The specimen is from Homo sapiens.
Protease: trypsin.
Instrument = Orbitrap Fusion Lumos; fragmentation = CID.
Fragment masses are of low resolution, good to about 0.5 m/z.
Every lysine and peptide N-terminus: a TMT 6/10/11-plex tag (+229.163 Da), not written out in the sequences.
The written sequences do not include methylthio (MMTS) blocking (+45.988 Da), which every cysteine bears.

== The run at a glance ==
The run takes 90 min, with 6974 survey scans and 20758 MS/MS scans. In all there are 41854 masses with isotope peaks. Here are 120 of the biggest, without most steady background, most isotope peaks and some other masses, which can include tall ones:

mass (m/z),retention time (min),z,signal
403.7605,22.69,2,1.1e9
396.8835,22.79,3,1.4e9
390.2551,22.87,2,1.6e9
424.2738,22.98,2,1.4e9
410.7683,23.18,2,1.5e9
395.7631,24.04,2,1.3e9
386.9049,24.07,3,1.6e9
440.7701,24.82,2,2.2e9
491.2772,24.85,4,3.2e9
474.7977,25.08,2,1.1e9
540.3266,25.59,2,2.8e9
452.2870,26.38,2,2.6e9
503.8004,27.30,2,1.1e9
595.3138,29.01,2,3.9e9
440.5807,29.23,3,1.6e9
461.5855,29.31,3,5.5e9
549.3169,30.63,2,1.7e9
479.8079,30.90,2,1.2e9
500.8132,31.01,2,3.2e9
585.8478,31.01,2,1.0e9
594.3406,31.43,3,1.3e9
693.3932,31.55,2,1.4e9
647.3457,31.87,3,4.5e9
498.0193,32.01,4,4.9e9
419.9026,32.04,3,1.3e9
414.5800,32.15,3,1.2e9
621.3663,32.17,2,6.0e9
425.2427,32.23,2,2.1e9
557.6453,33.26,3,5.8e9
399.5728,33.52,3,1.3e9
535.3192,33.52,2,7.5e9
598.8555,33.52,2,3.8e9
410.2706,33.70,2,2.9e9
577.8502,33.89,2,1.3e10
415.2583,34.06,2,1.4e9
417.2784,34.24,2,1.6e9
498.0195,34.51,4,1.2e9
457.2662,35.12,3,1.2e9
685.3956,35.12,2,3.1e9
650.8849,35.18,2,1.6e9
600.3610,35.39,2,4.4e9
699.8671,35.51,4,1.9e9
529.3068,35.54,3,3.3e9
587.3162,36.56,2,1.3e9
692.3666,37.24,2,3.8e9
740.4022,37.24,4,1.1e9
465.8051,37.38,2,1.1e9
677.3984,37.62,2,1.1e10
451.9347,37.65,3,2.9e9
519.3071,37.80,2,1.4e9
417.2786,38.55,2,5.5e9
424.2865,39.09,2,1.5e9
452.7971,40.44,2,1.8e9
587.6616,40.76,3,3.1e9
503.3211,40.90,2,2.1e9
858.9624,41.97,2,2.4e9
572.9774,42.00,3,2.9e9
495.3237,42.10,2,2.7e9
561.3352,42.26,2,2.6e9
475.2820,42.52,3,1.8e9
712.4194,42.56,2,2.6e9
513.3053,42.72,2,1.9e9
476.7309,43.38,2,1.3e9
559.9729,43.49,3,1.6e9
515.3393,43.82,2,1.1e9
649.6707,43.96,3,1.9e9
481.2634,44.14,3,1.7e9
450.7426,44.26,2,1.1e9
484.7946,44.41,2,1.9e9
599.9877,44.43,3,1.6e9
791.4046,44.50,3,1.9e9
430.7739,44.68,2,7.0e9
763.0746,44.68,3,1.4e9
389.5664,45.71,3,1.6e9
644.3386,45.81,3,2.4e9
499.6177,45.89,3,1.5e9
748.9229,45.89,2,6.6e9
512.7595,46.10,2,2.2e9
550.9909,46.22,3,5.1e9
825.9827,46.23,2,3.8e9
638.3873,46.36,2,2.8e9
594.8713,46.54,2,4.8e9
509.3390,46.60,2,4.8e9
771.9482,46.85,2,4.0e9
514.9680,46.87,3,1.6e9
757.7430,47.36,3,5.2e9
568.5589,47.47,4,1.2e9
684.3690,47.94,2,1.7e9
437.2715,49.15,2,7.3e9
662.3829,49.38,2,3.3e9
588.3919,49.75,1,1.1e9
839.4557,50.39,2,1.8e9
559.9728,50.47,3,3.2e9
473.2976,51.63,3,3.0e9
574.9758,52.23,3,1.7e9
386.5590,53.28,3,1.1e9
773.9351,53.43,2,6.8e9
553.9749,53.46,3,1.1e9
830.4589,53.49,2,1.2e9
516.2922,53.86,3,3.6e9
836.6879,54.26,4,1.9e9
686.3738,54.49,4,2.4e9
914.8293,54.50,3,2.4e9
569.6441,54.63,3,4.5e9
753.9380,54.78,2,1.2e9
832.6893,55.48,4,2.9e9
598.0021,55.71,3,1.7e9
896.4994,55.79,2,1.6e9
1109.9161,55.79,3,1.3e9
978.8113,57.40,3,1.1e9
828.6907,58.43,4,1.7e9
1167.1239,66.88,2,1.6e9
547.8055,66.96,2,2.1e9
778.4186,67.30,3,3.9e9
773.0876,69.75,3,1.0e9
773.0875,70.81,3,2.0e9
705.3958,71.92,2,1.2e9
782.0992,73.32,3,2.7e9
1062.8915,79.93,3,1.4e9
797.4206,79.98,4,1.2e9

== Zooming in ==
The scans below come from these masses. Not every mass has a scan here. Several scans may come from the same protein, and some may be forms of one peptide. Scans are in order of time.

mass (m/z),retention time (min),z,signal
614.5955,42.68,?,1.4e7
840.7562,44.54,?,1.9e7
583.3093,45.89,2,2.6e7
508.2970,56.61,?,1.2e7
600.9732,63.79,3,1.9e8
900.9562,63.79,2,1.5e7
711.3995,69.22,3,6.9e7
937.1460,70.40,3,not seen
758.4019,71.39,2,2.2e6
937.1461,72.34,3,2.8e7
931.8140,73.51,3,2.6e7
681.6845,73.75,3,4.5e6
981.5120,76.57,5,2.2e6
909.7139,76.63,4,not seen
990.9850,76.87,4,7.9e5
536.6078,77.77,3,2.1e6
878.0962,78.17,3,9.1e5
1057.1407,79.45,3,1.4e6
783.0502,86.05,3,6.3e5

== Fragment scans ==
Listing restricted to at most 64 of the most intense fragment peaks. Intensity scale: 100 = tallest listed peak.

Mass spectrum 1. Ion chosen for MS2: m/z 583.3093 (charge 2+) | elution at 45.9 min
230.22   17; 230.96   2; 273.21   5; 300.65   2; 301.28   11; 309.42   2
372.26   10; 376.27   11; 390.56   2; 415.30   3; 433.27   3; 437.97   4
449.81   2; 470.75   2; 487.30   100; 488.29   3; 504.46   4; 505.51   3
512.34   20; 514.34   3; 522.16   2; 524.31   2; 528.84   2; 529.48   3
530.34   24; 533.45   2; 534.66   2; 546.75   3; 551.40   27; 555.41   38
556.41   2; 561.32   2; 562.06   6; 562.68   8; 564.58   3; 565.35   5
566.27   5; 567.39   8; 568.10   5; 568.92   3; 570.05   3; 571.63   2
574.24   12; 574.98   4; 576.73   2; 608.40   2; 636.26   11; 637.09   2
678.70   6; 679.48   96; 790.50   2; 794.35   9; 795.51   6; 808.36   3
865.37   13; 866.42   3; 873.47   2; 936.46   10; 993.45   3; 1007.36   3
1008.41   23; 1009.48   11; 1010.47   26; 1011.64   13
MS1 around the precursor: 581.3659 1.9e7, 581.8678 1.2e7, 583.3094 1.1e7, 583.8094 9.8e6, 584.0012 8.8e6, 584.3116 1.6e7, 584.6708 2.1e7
Rank 1: AADCPGK (99%)
Source protein: Protein transport protein Sec24D (SEC24D, O94855)
Fragment annotation:
| m/z | ion |
|---|---|
| 273.21 | a1 |
| 301.28 | b1 |
| 372.26 | b2 |
| 376.27 | y1 |
| 415.30 | y2-H2O |
| 433.27 | y2 |
| 487.30 | b3 |
| 488.29 | b3 isotope |
| 512.34 | y3-H2O |
| 530.34 | y3 |
| 574.24 | p-H2O++ |
| 636.26 | b4 |
| 637.09 | b4 isotope |
| 679.48 | y4 |
| 794.35 | y5 |
| 865.37 | y6 |
| 866.42 | y6 isotope |

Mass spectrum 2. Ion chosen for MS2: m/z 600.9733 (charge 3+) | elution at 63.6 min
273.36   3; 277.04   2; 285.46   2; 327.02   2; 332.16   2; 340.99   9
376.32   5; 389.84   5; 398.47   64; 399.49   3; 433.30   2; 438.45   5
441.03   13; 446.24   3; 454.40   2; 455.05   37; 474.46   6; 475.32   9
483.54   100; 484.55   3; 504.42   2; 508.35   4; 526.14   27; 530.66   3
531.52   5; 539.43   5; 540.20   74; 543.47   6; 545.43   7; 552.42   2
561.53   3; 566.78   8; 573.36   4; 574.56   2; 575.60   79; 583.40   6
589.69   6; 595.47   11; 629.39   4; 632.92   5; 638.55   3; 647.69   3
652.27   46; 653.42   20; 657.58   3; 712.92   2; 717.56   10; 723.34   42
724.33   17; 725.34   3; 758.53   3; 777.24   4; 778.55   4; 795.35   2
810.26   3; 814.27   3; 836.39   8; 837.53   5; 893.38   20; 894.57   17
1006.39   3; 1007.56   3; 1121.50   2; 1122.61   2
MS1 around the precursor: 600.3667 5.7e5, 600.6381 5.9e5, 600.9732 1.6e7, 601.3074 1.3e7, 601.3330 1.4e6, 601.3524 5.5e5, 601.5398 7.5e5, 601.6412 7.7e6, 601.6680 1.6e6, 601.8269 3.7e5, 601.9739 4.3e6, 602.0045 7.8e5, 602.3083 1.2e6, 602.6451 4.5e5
Rank 1: AHNQDLGLAGSCLAR (99%)
Source protein: Collagen alpha-2(IV) chain (COL4A2, P08572)
Fragment annotation:
| m/z | ion |
|---|---|
| 340.99 | b4++ |
| 398.47 | b5++ |
| 455.05 | b6++ |
| 483.54 | b7++ |
| 508.35 | y4 |
| 540.20 | b8++ |
| 575.60 | b9++ |
| 652.27 | y6 |
| 653.42 | y6 isotope |
| 723.34 | y7 |
| 724.33 | y7 isotope |
| 778.55 | b13++ |
| 795.35 | b5 |
| 836.39 | y8 |
| 837.53 | y8 isotope |
| 893.38 | y9 |
| 1121.50 | y11 |
| 1122.61 | y11 isotope |

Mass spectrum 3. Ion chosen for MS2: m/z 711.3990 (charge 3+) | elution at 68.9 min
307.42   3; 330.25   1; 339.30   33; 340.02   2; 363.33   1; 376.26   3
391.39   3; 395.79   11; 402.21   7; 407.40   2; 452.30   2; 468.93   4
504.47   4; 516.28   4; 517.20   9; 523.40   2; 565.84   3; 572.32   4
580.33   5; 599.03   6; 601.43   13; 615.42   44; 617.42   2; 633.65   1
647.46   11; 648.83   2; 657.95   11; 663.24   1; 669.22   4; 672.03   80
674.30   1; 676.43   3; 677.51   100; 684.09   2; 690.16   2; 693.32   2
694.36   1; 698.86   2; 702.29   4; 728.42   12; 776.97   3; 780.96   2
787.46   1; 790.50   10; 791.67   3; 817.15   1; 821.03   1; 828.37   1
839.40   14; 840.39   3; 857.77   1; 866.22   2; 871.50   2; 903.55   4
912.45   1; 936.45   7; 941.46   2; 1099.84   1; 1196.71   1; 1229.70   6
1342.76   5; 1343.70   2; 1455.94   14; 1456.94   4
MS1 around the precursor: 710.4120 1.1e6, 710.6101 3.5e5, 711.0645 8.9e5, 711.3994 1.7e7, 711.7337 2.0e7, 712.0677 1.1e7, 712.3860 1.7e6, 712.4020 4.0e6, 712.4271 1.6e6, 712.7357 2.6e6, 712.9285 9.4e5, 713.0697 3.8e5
Rank 1: GDP[Oxidation]GPP[Oxidation]GPPPVILPGM[Oxidation]K (70%)
Source protein: Collagen alpha-2(IV) chain (COL4A2, P08572), if the peptide is right
Fragment annotation:
| m/z | ion |
|---|---|
| 339.30 | y4++ |
| 376.26 | y1 |
| 395.79 | y5++ |
| 402.21 | b2 |
| 452.30 | y6++ |
| 468.93 | b8++ |
| 517.20 | b9++ |
| 523.40 | y2 |
| 565.84 | b10++ |
| 572.32 | b4 |
| 580.33 | y3 |
| 599.03 | y9++ |
| 615.42 | b11++ |
| 647.46 | y10++ |
| 672.03 | b12++ |
| 677.51 | y4 |
| 728.42 | b13++ |
| 776.97 | b14++ |
| 780.96 | y13++ |
| 790.50 | y5 |
| 791.67 | y5 isotope |
| 839.40 | b7 |
| 840.39 | b7 isotope |
| 903.55 | y6 |
| 936.45 | b8 |
| 1196.71 | y9 |
| 1229.70 | b11 |
| 1342.76 | b12 |
| 1343.70 | b12 isotope |
| 1455.94 | b13 |
| 1456.94 | b13 isotope |

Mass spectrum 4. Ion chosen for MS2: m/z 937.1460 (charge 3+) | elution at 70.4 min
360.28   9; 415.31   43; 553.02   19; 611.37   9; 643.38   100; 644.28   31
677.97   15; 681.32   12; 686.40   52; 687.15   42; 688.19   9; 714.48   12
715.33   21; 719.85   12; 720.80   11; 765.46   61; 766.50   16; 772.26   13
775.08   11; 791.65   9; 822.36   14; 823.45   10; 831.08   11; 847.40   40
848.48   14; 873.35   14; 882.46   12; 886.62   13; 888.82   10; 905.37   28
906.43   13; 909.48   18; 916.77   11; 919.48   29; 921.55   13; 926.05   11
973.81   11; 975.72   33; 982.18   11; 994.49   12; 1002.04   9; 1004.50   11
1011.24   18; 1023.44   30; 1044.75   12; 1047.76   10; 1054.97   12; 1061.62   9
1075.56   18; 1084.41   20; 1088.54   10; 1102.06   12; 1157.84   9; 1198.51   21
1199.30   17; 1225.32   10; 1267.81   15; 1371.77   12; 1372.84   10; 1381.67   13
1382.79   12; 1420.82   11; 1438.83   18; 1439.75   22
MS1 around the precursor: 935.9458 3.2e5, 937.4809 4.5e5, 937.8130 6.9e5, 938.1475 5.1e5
Rank 1: GQPGPVGPQGYNGP[Oxidation]P[Oxidation]GLQGFP[Oxidation]GLQGR (75%)
Source protein: Collagen alpha-2(IV) chain (COL4A2, P08572), if the peptide is right
Fragment annotation:
| m/z | ion |
|---|---|
| 360.28 | y3 |
| 415.31 | b2 |
| 643.38 | y6 |
| 644.28 | y6 isotope |
| 686.40 | y13++ |
| 715.33 | y14++ |
| 719.85 | b13++ |
| 765.46 | b6 |
| 766.50 | b6 isotope |
| 822.36 | b7 |
| 847.40 | y8 |
| 848.48 | y8 isotope |
| 919.48 | b8 |
| 975.72 | y9 |
| 982.18 | b18++ |
| 994.49 | y19++ |
| 1023.44 | y20++ |
| 1047.76 | b9 |
| 1084.41 | b20++ |
| 1088.54 | y10 |
| 1198.51 | y24++ |
| 1267.81 | b11 |
| 1371.77 | y13 |
| 1372.84 | y13 isotope |
| 1381.67 | b12 |
| 1382.79 | b12 isotope |
| 1438.83 | b13 |

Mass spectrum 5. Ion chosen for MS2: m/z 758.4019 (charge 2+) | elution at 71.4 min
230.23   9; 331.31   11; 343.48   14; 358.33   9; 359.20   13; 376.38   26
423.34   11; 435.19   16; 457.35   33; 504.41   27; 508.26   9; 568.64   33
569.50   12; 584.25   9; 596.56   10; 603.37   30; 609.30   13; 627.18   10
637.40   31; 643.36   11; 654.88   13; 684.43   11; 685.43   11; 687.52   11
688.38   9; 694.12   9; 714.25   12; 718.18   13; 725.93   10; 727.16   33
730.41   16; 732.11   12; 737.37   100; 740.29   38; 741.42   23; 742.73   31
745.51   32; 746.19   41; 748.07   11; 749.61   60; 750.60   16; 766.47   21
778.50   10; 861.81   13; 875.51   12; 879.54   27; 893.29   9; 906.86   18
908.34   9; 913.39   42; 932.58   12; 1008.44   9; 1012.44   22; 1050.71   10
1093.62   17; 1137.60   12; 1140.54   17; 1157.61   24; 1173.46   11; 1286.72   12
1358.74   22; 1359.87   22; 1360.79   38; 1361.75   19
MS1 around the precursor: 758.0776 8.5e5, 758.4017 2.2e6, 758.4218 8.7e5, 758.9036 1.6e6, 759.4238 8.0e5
Rank 1: ECELYVQK (99%)
Source protein: cAMP-dependent protein kinase type I-alpha regulatory subunit (PRKAR1A, P10644)
Fragment annotation:
| m/z | ion |
|---|---|
| 331.31 | a1 |
| 358.33 | y1-H2O |
| 359.20 | b1 |
| 376.38 | y1 |
| 504.41 | y2 |
| 508.26 | b2 |
| 603.37 | y3 |
| 609.30 | a3 |
| 637.40 | b3 |
| 749.61 | p-H2O++ |
| 766.47 | y4 |
| 879.54 | y5 |
| 913.39 | b5 |
| 1012.44 | b6 |
| 1140.54 | b7 |
| 1157.61 | y7 |

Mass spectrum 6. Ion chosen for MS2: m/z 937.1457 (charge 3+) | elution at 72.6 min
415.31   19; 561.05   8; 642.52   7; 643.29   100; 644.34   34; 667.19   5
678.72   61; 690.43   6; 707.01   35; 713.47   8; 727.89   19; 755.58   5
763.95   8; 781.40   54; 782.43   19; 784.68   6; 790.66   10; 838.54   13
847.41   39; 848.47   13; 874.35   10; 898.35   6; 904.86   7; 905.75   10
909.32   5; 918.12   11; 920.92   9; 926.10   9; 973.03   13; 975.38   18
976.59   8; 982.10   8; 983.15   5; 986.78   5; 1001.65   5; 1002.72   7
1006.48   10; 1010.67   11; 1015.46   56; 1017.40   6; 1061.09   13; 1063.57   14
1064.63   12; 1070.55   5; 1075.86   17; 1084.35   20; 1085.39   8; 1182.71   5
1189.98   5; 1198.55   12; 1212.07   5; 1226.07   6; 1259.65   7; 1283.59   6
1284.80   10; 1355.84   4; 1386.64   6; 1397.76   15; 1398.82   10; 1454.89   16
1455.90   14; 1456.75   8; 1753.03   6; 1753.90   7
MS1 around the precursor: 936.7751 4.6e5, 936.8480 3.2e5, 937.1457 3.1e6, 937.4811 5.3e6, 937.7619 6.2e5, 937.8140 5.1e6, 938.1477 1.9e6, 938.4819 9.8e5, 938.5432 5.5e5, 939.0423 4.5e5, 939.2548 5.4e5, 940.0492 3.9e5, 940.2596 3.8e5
Rank 1: GQP[Oxidation]GPVGPQGYNGPP[Oxidation]GLQGFP[Oxidation]GLQGR (35%)
Source protein: Collagen alpha-2(IV) chain (COL4A2, P08572), if the peptide is right
Fragment annotation:
| m/z | ion |
|---|---|
| 415.31 | b2 |
| 643.29 | y6 |
| 644.34 | y6 isotope |
| 678.72 | y13++ |
| 707.01 | y14++ |
| 727.89 | b13++ |
| 763.95 | y15++ |
| 781.40 | b6 |
| 782.43 | b6 isotope |
| 790.66 | y7 |
| 838.54 | b7 |
| 847.41 | y8 |
| 848.47 | y8 isotope |
| 874.35 | y17++ |
| 918.12 | b17++ |
| 973.03 | b18-H2O++ |
| 975.38 | y9 |
| 982.10 | b18++ |
| 986.78 | y19++ |
| 1001.65 | b19-H2O++ |
| 1010.67 | b19++ |
| 1015.46 | y20++ |
| 1063.57 | b9 |
| 1070.55 | y10-H2O |
| 1084.35 | b20++ |
| 1198.55 | y24++ |
| 1283.59 | b11 |
| 1355.84 | y13 |
| 1397.76 | b12 |
| 1398.82 | b12 isotope |
| 1454.89 | b13 |
| 1455.90 | b13 isotope |

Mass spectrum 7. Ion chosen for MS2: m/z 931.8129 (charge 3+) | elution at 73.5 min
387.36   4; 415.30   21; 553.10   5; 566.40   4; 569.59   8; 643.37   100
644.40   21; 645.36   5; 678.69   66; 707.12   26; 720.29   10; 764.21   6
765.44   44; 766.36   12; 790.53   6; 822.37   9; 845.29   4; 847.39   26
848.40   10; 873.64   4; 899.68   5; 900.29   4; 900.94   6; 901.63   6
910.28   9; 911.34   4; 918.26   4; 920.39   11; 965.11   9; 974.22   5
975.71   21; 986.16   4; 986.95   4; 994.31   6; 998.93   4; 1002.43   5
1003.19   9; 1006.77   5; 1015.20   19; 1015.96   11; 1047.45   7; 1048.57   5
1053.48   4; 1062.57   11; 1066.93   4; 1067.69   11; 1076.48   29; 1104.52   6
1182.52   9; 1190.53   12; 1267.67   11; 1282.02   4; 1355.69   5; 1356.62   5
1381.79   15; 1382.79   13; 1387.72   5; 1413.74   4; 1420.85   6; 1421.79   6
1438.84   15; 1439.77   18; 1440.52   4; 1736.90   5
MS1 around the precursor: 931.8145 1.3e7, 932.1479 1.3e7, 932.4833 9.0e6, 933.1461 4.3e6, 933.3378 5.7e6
Rank 1: GQPGPVGPQGYNGPP[Oxidation]GLQGFP[Oxidation]GLQGR (65%)
Source protein: Collagen alpha-2(IV) chain (COL4A2, P08572), if the peptide is right
Fragment annotation:
| m/z | ion |
|---|---|
| 387.36 | a2 |
| 415.30 | b2 |
| 643.37 | y6 |
| 644.40 | y6 isotope |
| 678.69 | y13++ |
| 707.12 | y14++ |
| 720.29 | b13++ |
| 764.21 | y15++ |
| 765.44 | b6 |
| 766.36 | b6 isotope |
| 790.53 | y7 |
| 822.37 | b7 |
| 847.39 | y8 |
| 848.40 | y8 isotope |
| 910.28 | b17++ |
| 965.11 | b18-H2O++ |
| 974.22 | b18++ |
| 975.71 | y9 |
| 1015.20 | y20++ |
| 1076.48 | b20++ |
| 1190.53 | y24++ |
| 1267.67 | b11 |
| 1355.69 | y13 |
| 1356.62 | y13 isotope |
| 1381.79 | b12 |
| 1382.79 | b12 isotope |
| 1438.84 | b13 |

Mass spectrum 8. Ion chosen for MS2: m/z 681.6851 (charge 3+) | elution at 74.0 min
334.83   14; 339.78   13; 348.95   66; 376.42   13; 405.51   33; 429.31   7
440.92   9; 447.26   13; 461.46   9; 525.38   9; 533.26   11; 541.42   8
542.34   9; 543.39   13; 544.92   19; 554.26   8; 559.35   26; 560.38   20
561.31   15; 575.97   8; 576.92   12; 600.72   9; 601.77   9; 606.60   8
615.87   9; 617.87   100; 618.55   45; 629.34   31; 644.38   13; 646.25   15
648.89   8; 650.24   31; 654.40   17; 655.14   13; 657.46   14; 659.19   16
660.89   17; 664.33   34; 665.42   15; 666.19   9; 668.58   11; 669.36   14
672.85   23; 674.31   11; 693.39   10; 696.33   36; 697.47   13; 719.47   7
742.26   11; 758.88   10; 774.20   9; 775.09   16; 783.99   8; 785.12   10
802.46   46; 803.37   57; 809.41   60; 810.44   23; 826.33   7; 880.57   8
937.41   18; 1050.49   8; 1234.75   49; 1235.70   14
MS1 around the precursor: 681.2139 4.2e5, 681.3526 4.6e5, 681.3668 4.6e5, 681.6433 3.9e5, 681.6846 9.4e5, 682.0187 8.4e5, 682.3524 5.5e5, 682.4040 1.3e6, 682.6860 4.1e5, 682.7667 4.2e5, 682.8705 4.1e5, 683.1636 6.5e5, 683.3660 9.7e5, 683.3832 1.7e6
Rank 1: ELSHLPSLYDYSAYR (98%)
Source protein: Complement component C7 (C7, P10643)
Fragment annotation:
| m/z | ion |
|---|---|
| 348.95 | b4++ |
| 405.51 | b5++ |
| 544.92 | b8-H2O++ |
| 554.26 | b8++ |
| 559.35 | b3 |
| 617.87 | y10++ |
| 659.19 | y5 |
| 674.31 | y11++ |
| 696.33 | b4 |
| 697.47 | b4 isotope |
| 774.20 | y6 or b11++ |
| 809.41 | b5 |
| 810.44 | b5 isotope |
| 937.41 | y7 |
| 1050.49 | y8 |

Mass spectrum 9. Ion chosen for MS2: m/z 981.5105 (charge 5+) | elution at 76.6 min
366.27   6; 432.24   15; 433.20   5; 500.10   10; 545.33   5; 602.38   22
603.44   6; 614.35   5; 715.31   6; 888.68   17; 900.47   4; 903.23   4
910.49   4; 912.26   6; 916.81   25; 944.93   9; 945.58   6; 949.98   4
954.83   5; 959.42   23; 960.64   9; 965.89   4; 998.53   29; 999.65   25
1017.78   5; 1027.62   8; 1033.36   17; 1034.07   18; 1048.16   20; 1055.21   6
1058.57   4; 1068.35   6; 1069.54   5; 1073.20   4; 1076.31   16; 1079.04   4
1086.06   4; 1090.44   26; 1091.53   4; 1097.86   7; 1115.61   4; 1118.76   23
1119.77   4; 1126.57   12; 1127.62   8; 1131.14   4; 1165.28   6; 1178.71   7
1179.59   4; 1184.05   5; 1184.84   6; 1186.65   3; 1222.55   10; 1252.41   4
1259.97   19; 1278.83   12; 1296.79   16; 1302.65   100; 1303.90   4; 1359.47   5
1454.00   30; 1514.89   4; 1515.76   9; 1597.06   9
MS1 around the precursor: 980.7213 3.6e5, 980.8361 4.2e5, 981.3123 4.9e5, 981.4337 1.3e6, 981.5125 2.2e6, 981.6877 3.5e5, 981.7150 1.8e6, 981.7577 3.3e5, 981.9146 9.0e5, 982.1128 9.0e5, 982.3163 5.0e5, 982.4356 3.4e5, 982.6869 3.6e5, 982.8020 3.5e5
Rank 1: no reliable match

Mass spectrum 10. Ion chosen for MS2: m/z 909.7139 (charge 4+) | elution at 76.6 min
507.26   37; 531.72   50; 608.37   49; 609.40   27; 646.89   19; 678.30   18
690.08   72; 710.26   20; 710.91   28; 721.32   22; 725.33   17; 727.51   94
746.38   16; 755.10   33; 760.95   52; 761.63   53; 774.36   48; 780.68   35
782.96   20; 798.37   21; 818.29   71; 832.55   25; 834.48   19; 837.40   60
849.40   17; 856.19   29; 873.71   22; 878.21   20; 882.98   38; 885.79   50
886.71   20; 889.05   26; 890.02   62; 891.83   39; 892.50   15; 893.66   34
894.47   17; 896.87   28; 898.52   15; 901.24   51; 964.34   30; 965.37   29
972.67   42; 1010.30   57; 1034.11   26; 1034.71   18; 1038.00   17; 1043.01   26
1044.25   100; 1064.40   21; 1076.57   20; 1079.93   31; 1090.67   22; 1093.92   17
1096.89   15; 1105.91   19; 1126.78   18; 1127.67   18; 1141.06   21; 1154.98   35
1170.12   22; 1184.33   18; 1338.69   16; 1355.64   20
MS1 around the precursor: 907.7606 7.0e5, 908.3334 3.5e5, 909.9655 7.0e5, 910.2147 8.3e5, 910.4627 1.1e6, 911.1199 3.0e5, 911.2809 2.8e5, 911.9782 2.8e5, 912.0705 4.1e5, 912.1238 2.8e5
Rank 1: RPSCDIDKPPPNIELTGNGYNELTGQFR (99%)
Source protein: Complement component C7 (C7, P10643)
Fragment annotation:
| m/z | ion |
|---|---|
| 507.26 | y4 |
| 531.72 | b7++ |
| 608.37 | y5 |
| 678.30 | y12++ |
| 690.08 | b14+++ |
| 721.32 | y6 |
| 727.51 | b15+++ |
| 818.29 | b18+++ |
| 834.48 | b5 |
| 837.40 | b19+++ |
| 856.19 | b11++ |
| 964.34 | y8 |
| 972.67 | b22+++ |
| 1010.30 | b23+++ |
| 1034.11 | b14++ |
| 1090.67 | b15++ |
| 1127.67 | y9 |
| 1141.06 | b16++ |
| 1338.69 | y12-NH3 |
| 1355.64 | y12 |

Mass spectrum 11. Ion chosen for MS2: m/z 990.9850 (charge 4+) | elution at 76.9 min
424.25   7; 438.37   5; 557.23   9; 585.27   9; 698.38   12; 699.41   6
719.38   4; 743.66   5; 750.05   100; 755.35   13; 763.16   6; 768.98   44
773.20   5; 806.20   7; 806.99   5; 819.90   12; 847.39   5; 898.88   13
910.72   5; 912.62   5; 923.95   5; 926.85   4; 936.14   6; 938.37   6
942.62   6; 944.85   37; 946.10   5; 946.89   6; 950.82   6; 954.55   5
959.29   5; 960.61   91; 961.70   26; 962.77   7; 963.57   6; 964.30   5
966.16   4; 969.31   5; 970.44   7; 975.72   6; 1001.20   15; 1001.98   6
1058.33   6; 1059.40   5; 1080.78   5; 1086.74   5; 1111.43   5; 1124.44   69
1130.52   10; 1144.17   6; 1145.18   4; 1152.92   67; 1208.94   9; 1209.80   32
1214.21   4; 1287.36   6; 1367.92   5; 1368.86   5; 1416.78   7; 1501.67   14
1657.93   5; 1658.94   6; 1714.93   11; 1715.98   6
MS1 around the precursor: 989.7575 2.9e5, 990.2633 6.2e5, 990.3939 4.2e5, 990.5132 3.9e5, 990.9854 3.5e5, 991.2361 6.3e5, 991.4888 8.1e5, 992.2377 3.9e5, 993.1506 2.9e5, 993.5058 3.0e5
Rank 1: GFP[Oxidation]GDAGLP[Oxidation]GPP[Oxidation]GFLGPP[Oxidation]GP[Oxidation]AGTP[Oxidation]GQIDCDTDVKR (15%); GFP[Oxidation]GDAGLP[Oxidation]GPP[Oxidation]GFLGP[Oxidation]P[Oxidation]GPAGTP[Oxidation]GQIDCDTDVKR (15%)
The site of the modification is ambiguous.
Source protein: Collagen alpha-2(IV) chain (COL4A2, P08572), if the peptide is right
Fragment annotation (best match):
| m/z | ion |
|---|---|
| 719.38 | b5 |
| 750.05 | y19+++ |
| 768.98 | y20+++ |
| 898.88 | y14++ |
| 942.62 | b8-H2O |
| 944.85 | y25+++ |
| 960.61 | b8 |
| 961.70 | b8 isotope |
| 1001.20 | y27+++ |
| 1124.44 | y19++ |
| 1130.52 | b10 |
| 1152.92 | y20++ |
| 1208.94 | y21++ |
| 1367.92 | y24++ |
| 1501.67 | y27++ |
| 1657.93 | b15 |
| 1658.94 | b15 isotope |
| 1714.93 | b16 |
| 1715.98 | b16 isotope |

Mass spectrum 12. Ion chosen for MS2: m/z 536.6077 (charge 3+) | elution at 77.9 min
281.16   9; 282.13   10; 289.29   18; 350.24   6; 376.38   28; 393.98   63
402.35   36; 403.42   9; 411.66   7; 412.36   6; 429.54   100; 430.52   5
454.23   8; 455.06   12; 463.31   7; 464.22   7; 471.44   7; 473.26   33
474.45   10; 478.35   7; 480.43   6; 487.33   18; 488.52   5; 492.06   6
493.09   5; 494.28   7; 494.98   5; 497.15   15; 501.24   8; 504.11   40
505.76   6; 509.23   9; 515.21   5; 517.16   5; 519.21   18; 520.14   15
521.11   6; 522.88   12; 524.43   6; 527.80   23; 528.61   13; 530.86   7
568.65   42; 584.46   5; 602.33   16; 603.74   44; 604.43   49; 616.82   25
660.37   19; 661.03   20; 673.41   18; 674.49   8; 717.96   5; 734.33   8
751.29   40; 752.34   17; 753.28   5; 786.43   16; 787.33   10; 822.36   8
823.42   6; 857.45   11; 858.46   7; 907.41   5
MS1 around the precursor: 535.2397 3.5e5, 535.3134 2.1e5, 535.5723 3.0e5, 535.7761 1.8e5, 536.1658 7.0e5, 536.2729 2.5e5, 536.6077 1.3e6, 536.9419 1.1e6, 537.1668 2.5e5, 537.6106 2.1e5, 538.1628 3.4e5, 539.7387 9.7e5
Rank 1: ADTVGLACEAINR (99%)
Source protein: DnaJ homolog subfamily C member 13 (DNAJC13, O75165)
Fragment annotation:
| m/z | ion |
|---|---|
| 289.29 | y2 |
| 376.38 | y6++ |
| 393.98 | b6++ |
| 402.35 | y3 |
| 403.42 | y3 isotope |
| 411.66 | y7++ |
| 429.54 | b7++ |
| 473.26 | y4 |
| 474.45 | y4 isotope |
| 497.15 | y9++ |
| 504.11 | b8++ |
| 517.16 | b3 |
| 568.65 | b9++ |
| 602.33 | y5 |
| 603.74 | b10++ |
| 660.37 | b11++ |
| 673.41 | b5 |
| 674.49 | b5 isotope |
| 751.29 | y6 |
| 752.34 | y6 isotope |
| 786.43 | b6 |
| 787.33 | b6 isotope |
| 822.36 | y7 |
| 857.45 | b7 |
| 858.46 | b7 isotope |

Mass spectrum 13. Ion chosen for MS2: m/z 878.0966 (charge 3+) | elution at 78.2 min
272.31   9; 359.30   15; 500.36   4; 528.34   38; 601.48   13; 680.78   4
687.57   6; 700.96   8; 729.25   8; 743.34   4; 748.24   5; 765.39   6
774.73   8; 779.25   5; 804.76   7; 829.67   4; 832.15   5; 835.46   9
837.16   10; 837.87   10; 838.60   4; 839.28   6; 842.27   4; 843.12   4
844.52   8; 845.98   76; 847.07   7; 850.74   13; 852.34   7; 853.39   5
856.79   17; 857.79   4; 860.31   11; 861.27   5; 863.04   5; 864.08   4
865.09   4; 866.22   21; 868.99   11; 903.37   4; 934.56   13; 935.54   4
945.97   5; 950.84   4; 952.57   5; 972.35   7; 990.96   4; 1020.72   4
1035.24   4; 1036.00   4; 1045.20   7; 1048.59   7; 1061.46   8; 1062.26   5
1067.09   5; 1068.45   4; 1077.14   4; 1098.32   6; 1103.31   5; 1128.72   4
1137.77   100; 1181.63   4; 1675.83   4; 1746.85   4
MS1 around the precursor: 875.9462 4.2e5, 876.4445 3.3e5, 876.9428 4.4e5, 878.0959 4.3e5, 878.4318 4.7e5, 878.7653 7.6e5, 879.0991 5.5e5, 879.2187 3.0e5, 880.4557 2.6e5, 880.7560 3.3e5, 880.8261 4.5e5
Rank 1: GQIPPLVTTDCM[Oxidation]IQDQGNASPR (90%)
Source protein: Protein transport protein Sec24D (SEC24D, O94855)
Fragment annotation:
| m/z | ion |
|---|---|
| 272.31 | y2 |
| 359.30 | y3 |
| 500.36 | a3 |
| 528.34 | b3 |
| 601.48 | y6 |
| 700.96 | b11++ |
| 729.25 | y7 |
| 765.39 | b12-H2O++ |
| 835.46 | b6 |
| 844.52 | y8 |
| 934.56 | b7 |
| 935.54 | b7 isotope |
| 952.57 | b15++ |
| 972.35 | y9 |
| 1036.00 | b17-H2O++ |
| 1045.20 | b17++ |
| 1068.45 | y10-NH3 |
| 1128.72 | b19-H2O++ |
| 1137.77 | b19++ |

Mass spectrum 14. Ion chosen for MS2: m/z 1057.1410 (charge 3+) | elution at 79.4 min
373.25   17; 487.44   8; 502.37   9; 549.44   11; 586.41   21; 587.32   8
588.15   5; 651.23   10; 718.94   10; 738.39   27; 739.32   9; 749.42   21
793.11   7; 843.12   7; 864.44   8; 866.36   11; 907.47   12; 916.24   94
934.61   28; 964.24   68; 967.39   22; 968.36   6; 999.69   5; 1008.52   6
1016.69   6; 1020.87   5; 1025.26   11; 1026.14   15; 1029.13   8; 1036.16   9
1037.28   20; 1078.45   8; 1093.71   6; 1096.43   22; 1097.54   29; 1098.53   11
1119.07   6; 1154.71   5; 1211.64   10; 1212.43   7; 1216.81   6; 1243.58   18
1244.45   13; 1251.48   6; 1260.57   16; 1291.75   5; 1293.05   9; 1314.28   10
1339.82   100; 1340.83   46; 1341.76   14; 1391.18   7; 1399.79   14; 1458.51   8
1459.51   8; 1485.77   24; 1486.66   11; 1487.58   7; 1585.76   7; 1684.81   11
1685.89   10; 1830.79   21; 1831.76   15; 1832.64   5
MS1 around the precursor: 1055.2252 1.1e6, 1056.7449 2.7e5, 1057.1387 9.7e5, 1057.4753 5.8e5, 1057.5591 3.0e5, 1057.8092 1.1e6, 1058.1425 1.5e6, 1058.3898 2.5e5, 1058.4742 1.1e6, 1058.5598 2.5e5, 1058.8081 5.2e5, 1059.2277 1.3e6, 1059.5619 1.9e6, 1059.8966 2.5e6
Rank 1: SVAVYGQYGGQPCVGNAFETQSCEPTR (99%)
Source protein: Complement component C7 (C7, P10643)
Fragment annotation:
| m/z | ion |
|---|---|
| 373.25 | y3 |
| 487.44 | b3 |
| 502.37 | y4 |
| 586.41 | b4 |
| 587.32 | b4 isotope |
| 651.23 | y5 |
| 718.94 | b12++ |
| 738.39 | y6 |
| 739.32 | y6 isotope |
| 749.42 | b5 |
| 793.11 | y14++ |
| 843.12 | b14++ |
| 866.36 | y7 |
| 916.24 | y16++ |
| 934.61 | b7 |
| 964.24 | b17++ |
| 967.39 | y8 |
| 968.36 | y8 isotope |
| 1008.52 | y18++ |
| 1037.28 | y19++ or b18++ |
| 1078.45 | y9-H2O |
| 1096.43 | y9 |
| 1097.54 | b8 |
| 1098.53 | b8 isotope |
| 1154.71 | b9 |
| 1211.64 | b10 |
| 1216.81 | b21++ |
| 1243.58 | y10 |
| 1244.45 | y10 isotope |
| 1260.57 | b22++ |
| 1339.82 | b11 |
| 1340.83 | b11 isotope |
| 1485.77 | y13 |
| 1486.66 | y13 isotope |
| 1585.76 | b13 |
| 1684.81 | b14 |
| 1685.89 | b14 isotope |
| 1830.79 | y16 |
| 1831.76 | y16 isotope |

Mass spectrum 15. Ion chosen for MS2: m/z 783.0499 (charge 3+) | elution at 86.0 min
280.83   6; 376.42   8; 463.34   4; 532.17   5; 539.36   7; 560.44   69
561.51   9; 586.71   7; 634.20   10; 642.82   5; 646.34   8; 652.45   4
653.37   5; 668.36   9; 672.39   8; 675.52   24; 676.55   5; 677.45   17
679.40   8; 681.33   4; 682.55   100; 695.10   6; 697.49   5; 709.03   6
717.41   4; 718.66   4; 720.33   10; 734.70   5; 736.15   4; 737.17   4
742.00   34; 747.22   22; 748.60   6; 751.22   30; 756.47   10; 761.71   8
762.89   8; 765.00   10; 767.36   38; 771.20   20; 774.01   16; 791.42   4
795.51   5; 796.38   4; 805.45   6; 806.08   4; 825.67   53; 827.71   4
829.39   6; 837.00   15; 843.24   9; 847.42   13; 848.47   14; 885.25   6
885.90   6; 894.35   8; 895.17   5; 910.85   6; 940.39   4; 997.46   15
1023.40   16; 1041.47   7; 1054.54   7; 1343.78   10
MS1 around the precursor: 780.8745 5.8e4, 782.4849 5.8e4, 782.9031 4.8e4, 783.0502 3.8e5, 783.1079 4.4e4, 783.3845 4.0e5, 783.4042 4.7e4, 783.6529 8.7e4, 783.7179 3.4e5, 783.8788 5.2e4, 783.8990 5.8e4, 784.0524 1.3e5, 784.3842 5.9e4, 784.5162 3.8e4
Rank 1: EFQITCGPDSFATDPSK (99%)
Source protein: Presequence protease, mitochondrial (PITRM1, Q5JRX3)
Fragment annotation:
| m/z | ion |
|---|---|
| 280.83 | y3++ |
| 376.42 | y1 |
| 463.34 | y2 |
| 560.44 | y3 |
| 561.51 | y3 isotope |
| 634.20 | b3 or b9++ |
| 668.36 | b10-H2O++ |
| 675.52 | y4 |
| 676.55 | y4 isotope |
| 677.45 | b10++ |
| 742.00 | b11-H2O++ |
| 747.22 | b4 |
| 751.22 | b11++ |
| 829.39 | y6-H2O |
| 837.00 | b13++ |
| 847.42 | y6 |
| 848.47 | b5 |
| 894.35 | b14++ |
| 997.46 | b6 |
| 1054.54 | b7 |

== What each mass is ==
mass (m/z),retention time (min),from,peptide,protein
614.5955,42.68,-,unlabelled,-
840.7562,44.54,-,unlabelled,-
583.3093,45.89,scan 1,AADCPGK,SEC24D
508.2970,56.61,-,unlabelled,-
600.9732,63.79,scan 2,AHNQDLGLAGSCLAR,COL4A2
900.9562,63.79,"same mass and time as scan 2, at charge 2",AHNQDLGLAGSCLAR,COL4A2
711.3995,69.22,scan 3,GDP[Oxidation]GPP[Oxidation]GPPPVILPGM[Oxidation]K (uncertain),"COL4A2, if the peptide is right"
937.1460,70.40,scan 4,GQPGPVGPQGYNGP[Oxidation]P[Oxidation]GLQGFP[Oxidation]GLQGR (uncertain),"COL4A2, if the peptide is right"
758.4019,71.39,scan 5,ECELYVQK,PRKAR1A
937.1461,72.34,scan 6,GQP[Oxidation]GPVGPQGYNGPP[Oxidation]GLQGFP[Oxidation]GLQGR (only a guess),"COL4A2, if the peptide is right"
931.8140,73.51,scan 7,GQPGPVGPQGYNGPP[Oxidation]GLQGFP[Oxidation]GLQGR (uncertain),"COL4A2, if the peptide is right"
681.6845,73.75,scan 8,ELSHLPSLYDYSAYR,C7
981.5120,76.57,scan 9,unlabelled,-
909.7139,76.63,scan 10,RPSCDIDKPPPNIELTGNGYNELTGQFR,C7
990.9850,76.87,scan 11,GFP[Oxidation]GDAGLP[Oxidation]GPP[Oxidation]GFLGPP[Oxidation]GP[Oxidation]AGTP[Oxidation]GQIDCDTDVKR (only a guess),"COL4A2, if the peptide is right"
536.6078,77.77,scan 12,ADTVGLACEAINR,DNAJC13
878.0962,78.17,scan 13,GQIPPLVTTDCM[Oxidation]IQDQGNASPR,SEC24D
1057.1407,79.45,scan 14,SVAVYGQYGGQPCVGNAFETQSCEPTR,C7
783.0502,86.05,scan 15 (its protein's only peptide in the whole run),EFQITCGPDSFATDPSK,PITRM1 (rests on one peptide)

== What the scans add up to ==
- Scans 1 and 13: 2 peptides of Protein transport protein Sec24D (SEC24D, O94855). These scans cover residues 289-310 and 570-576 of its 1032 residues.
- Scans 8, 10 and 14: 3 peptides of Complement component C7 (C7, P10643). These scans cover residues 51-77, 125-152 and 279-293 of its 843 residues.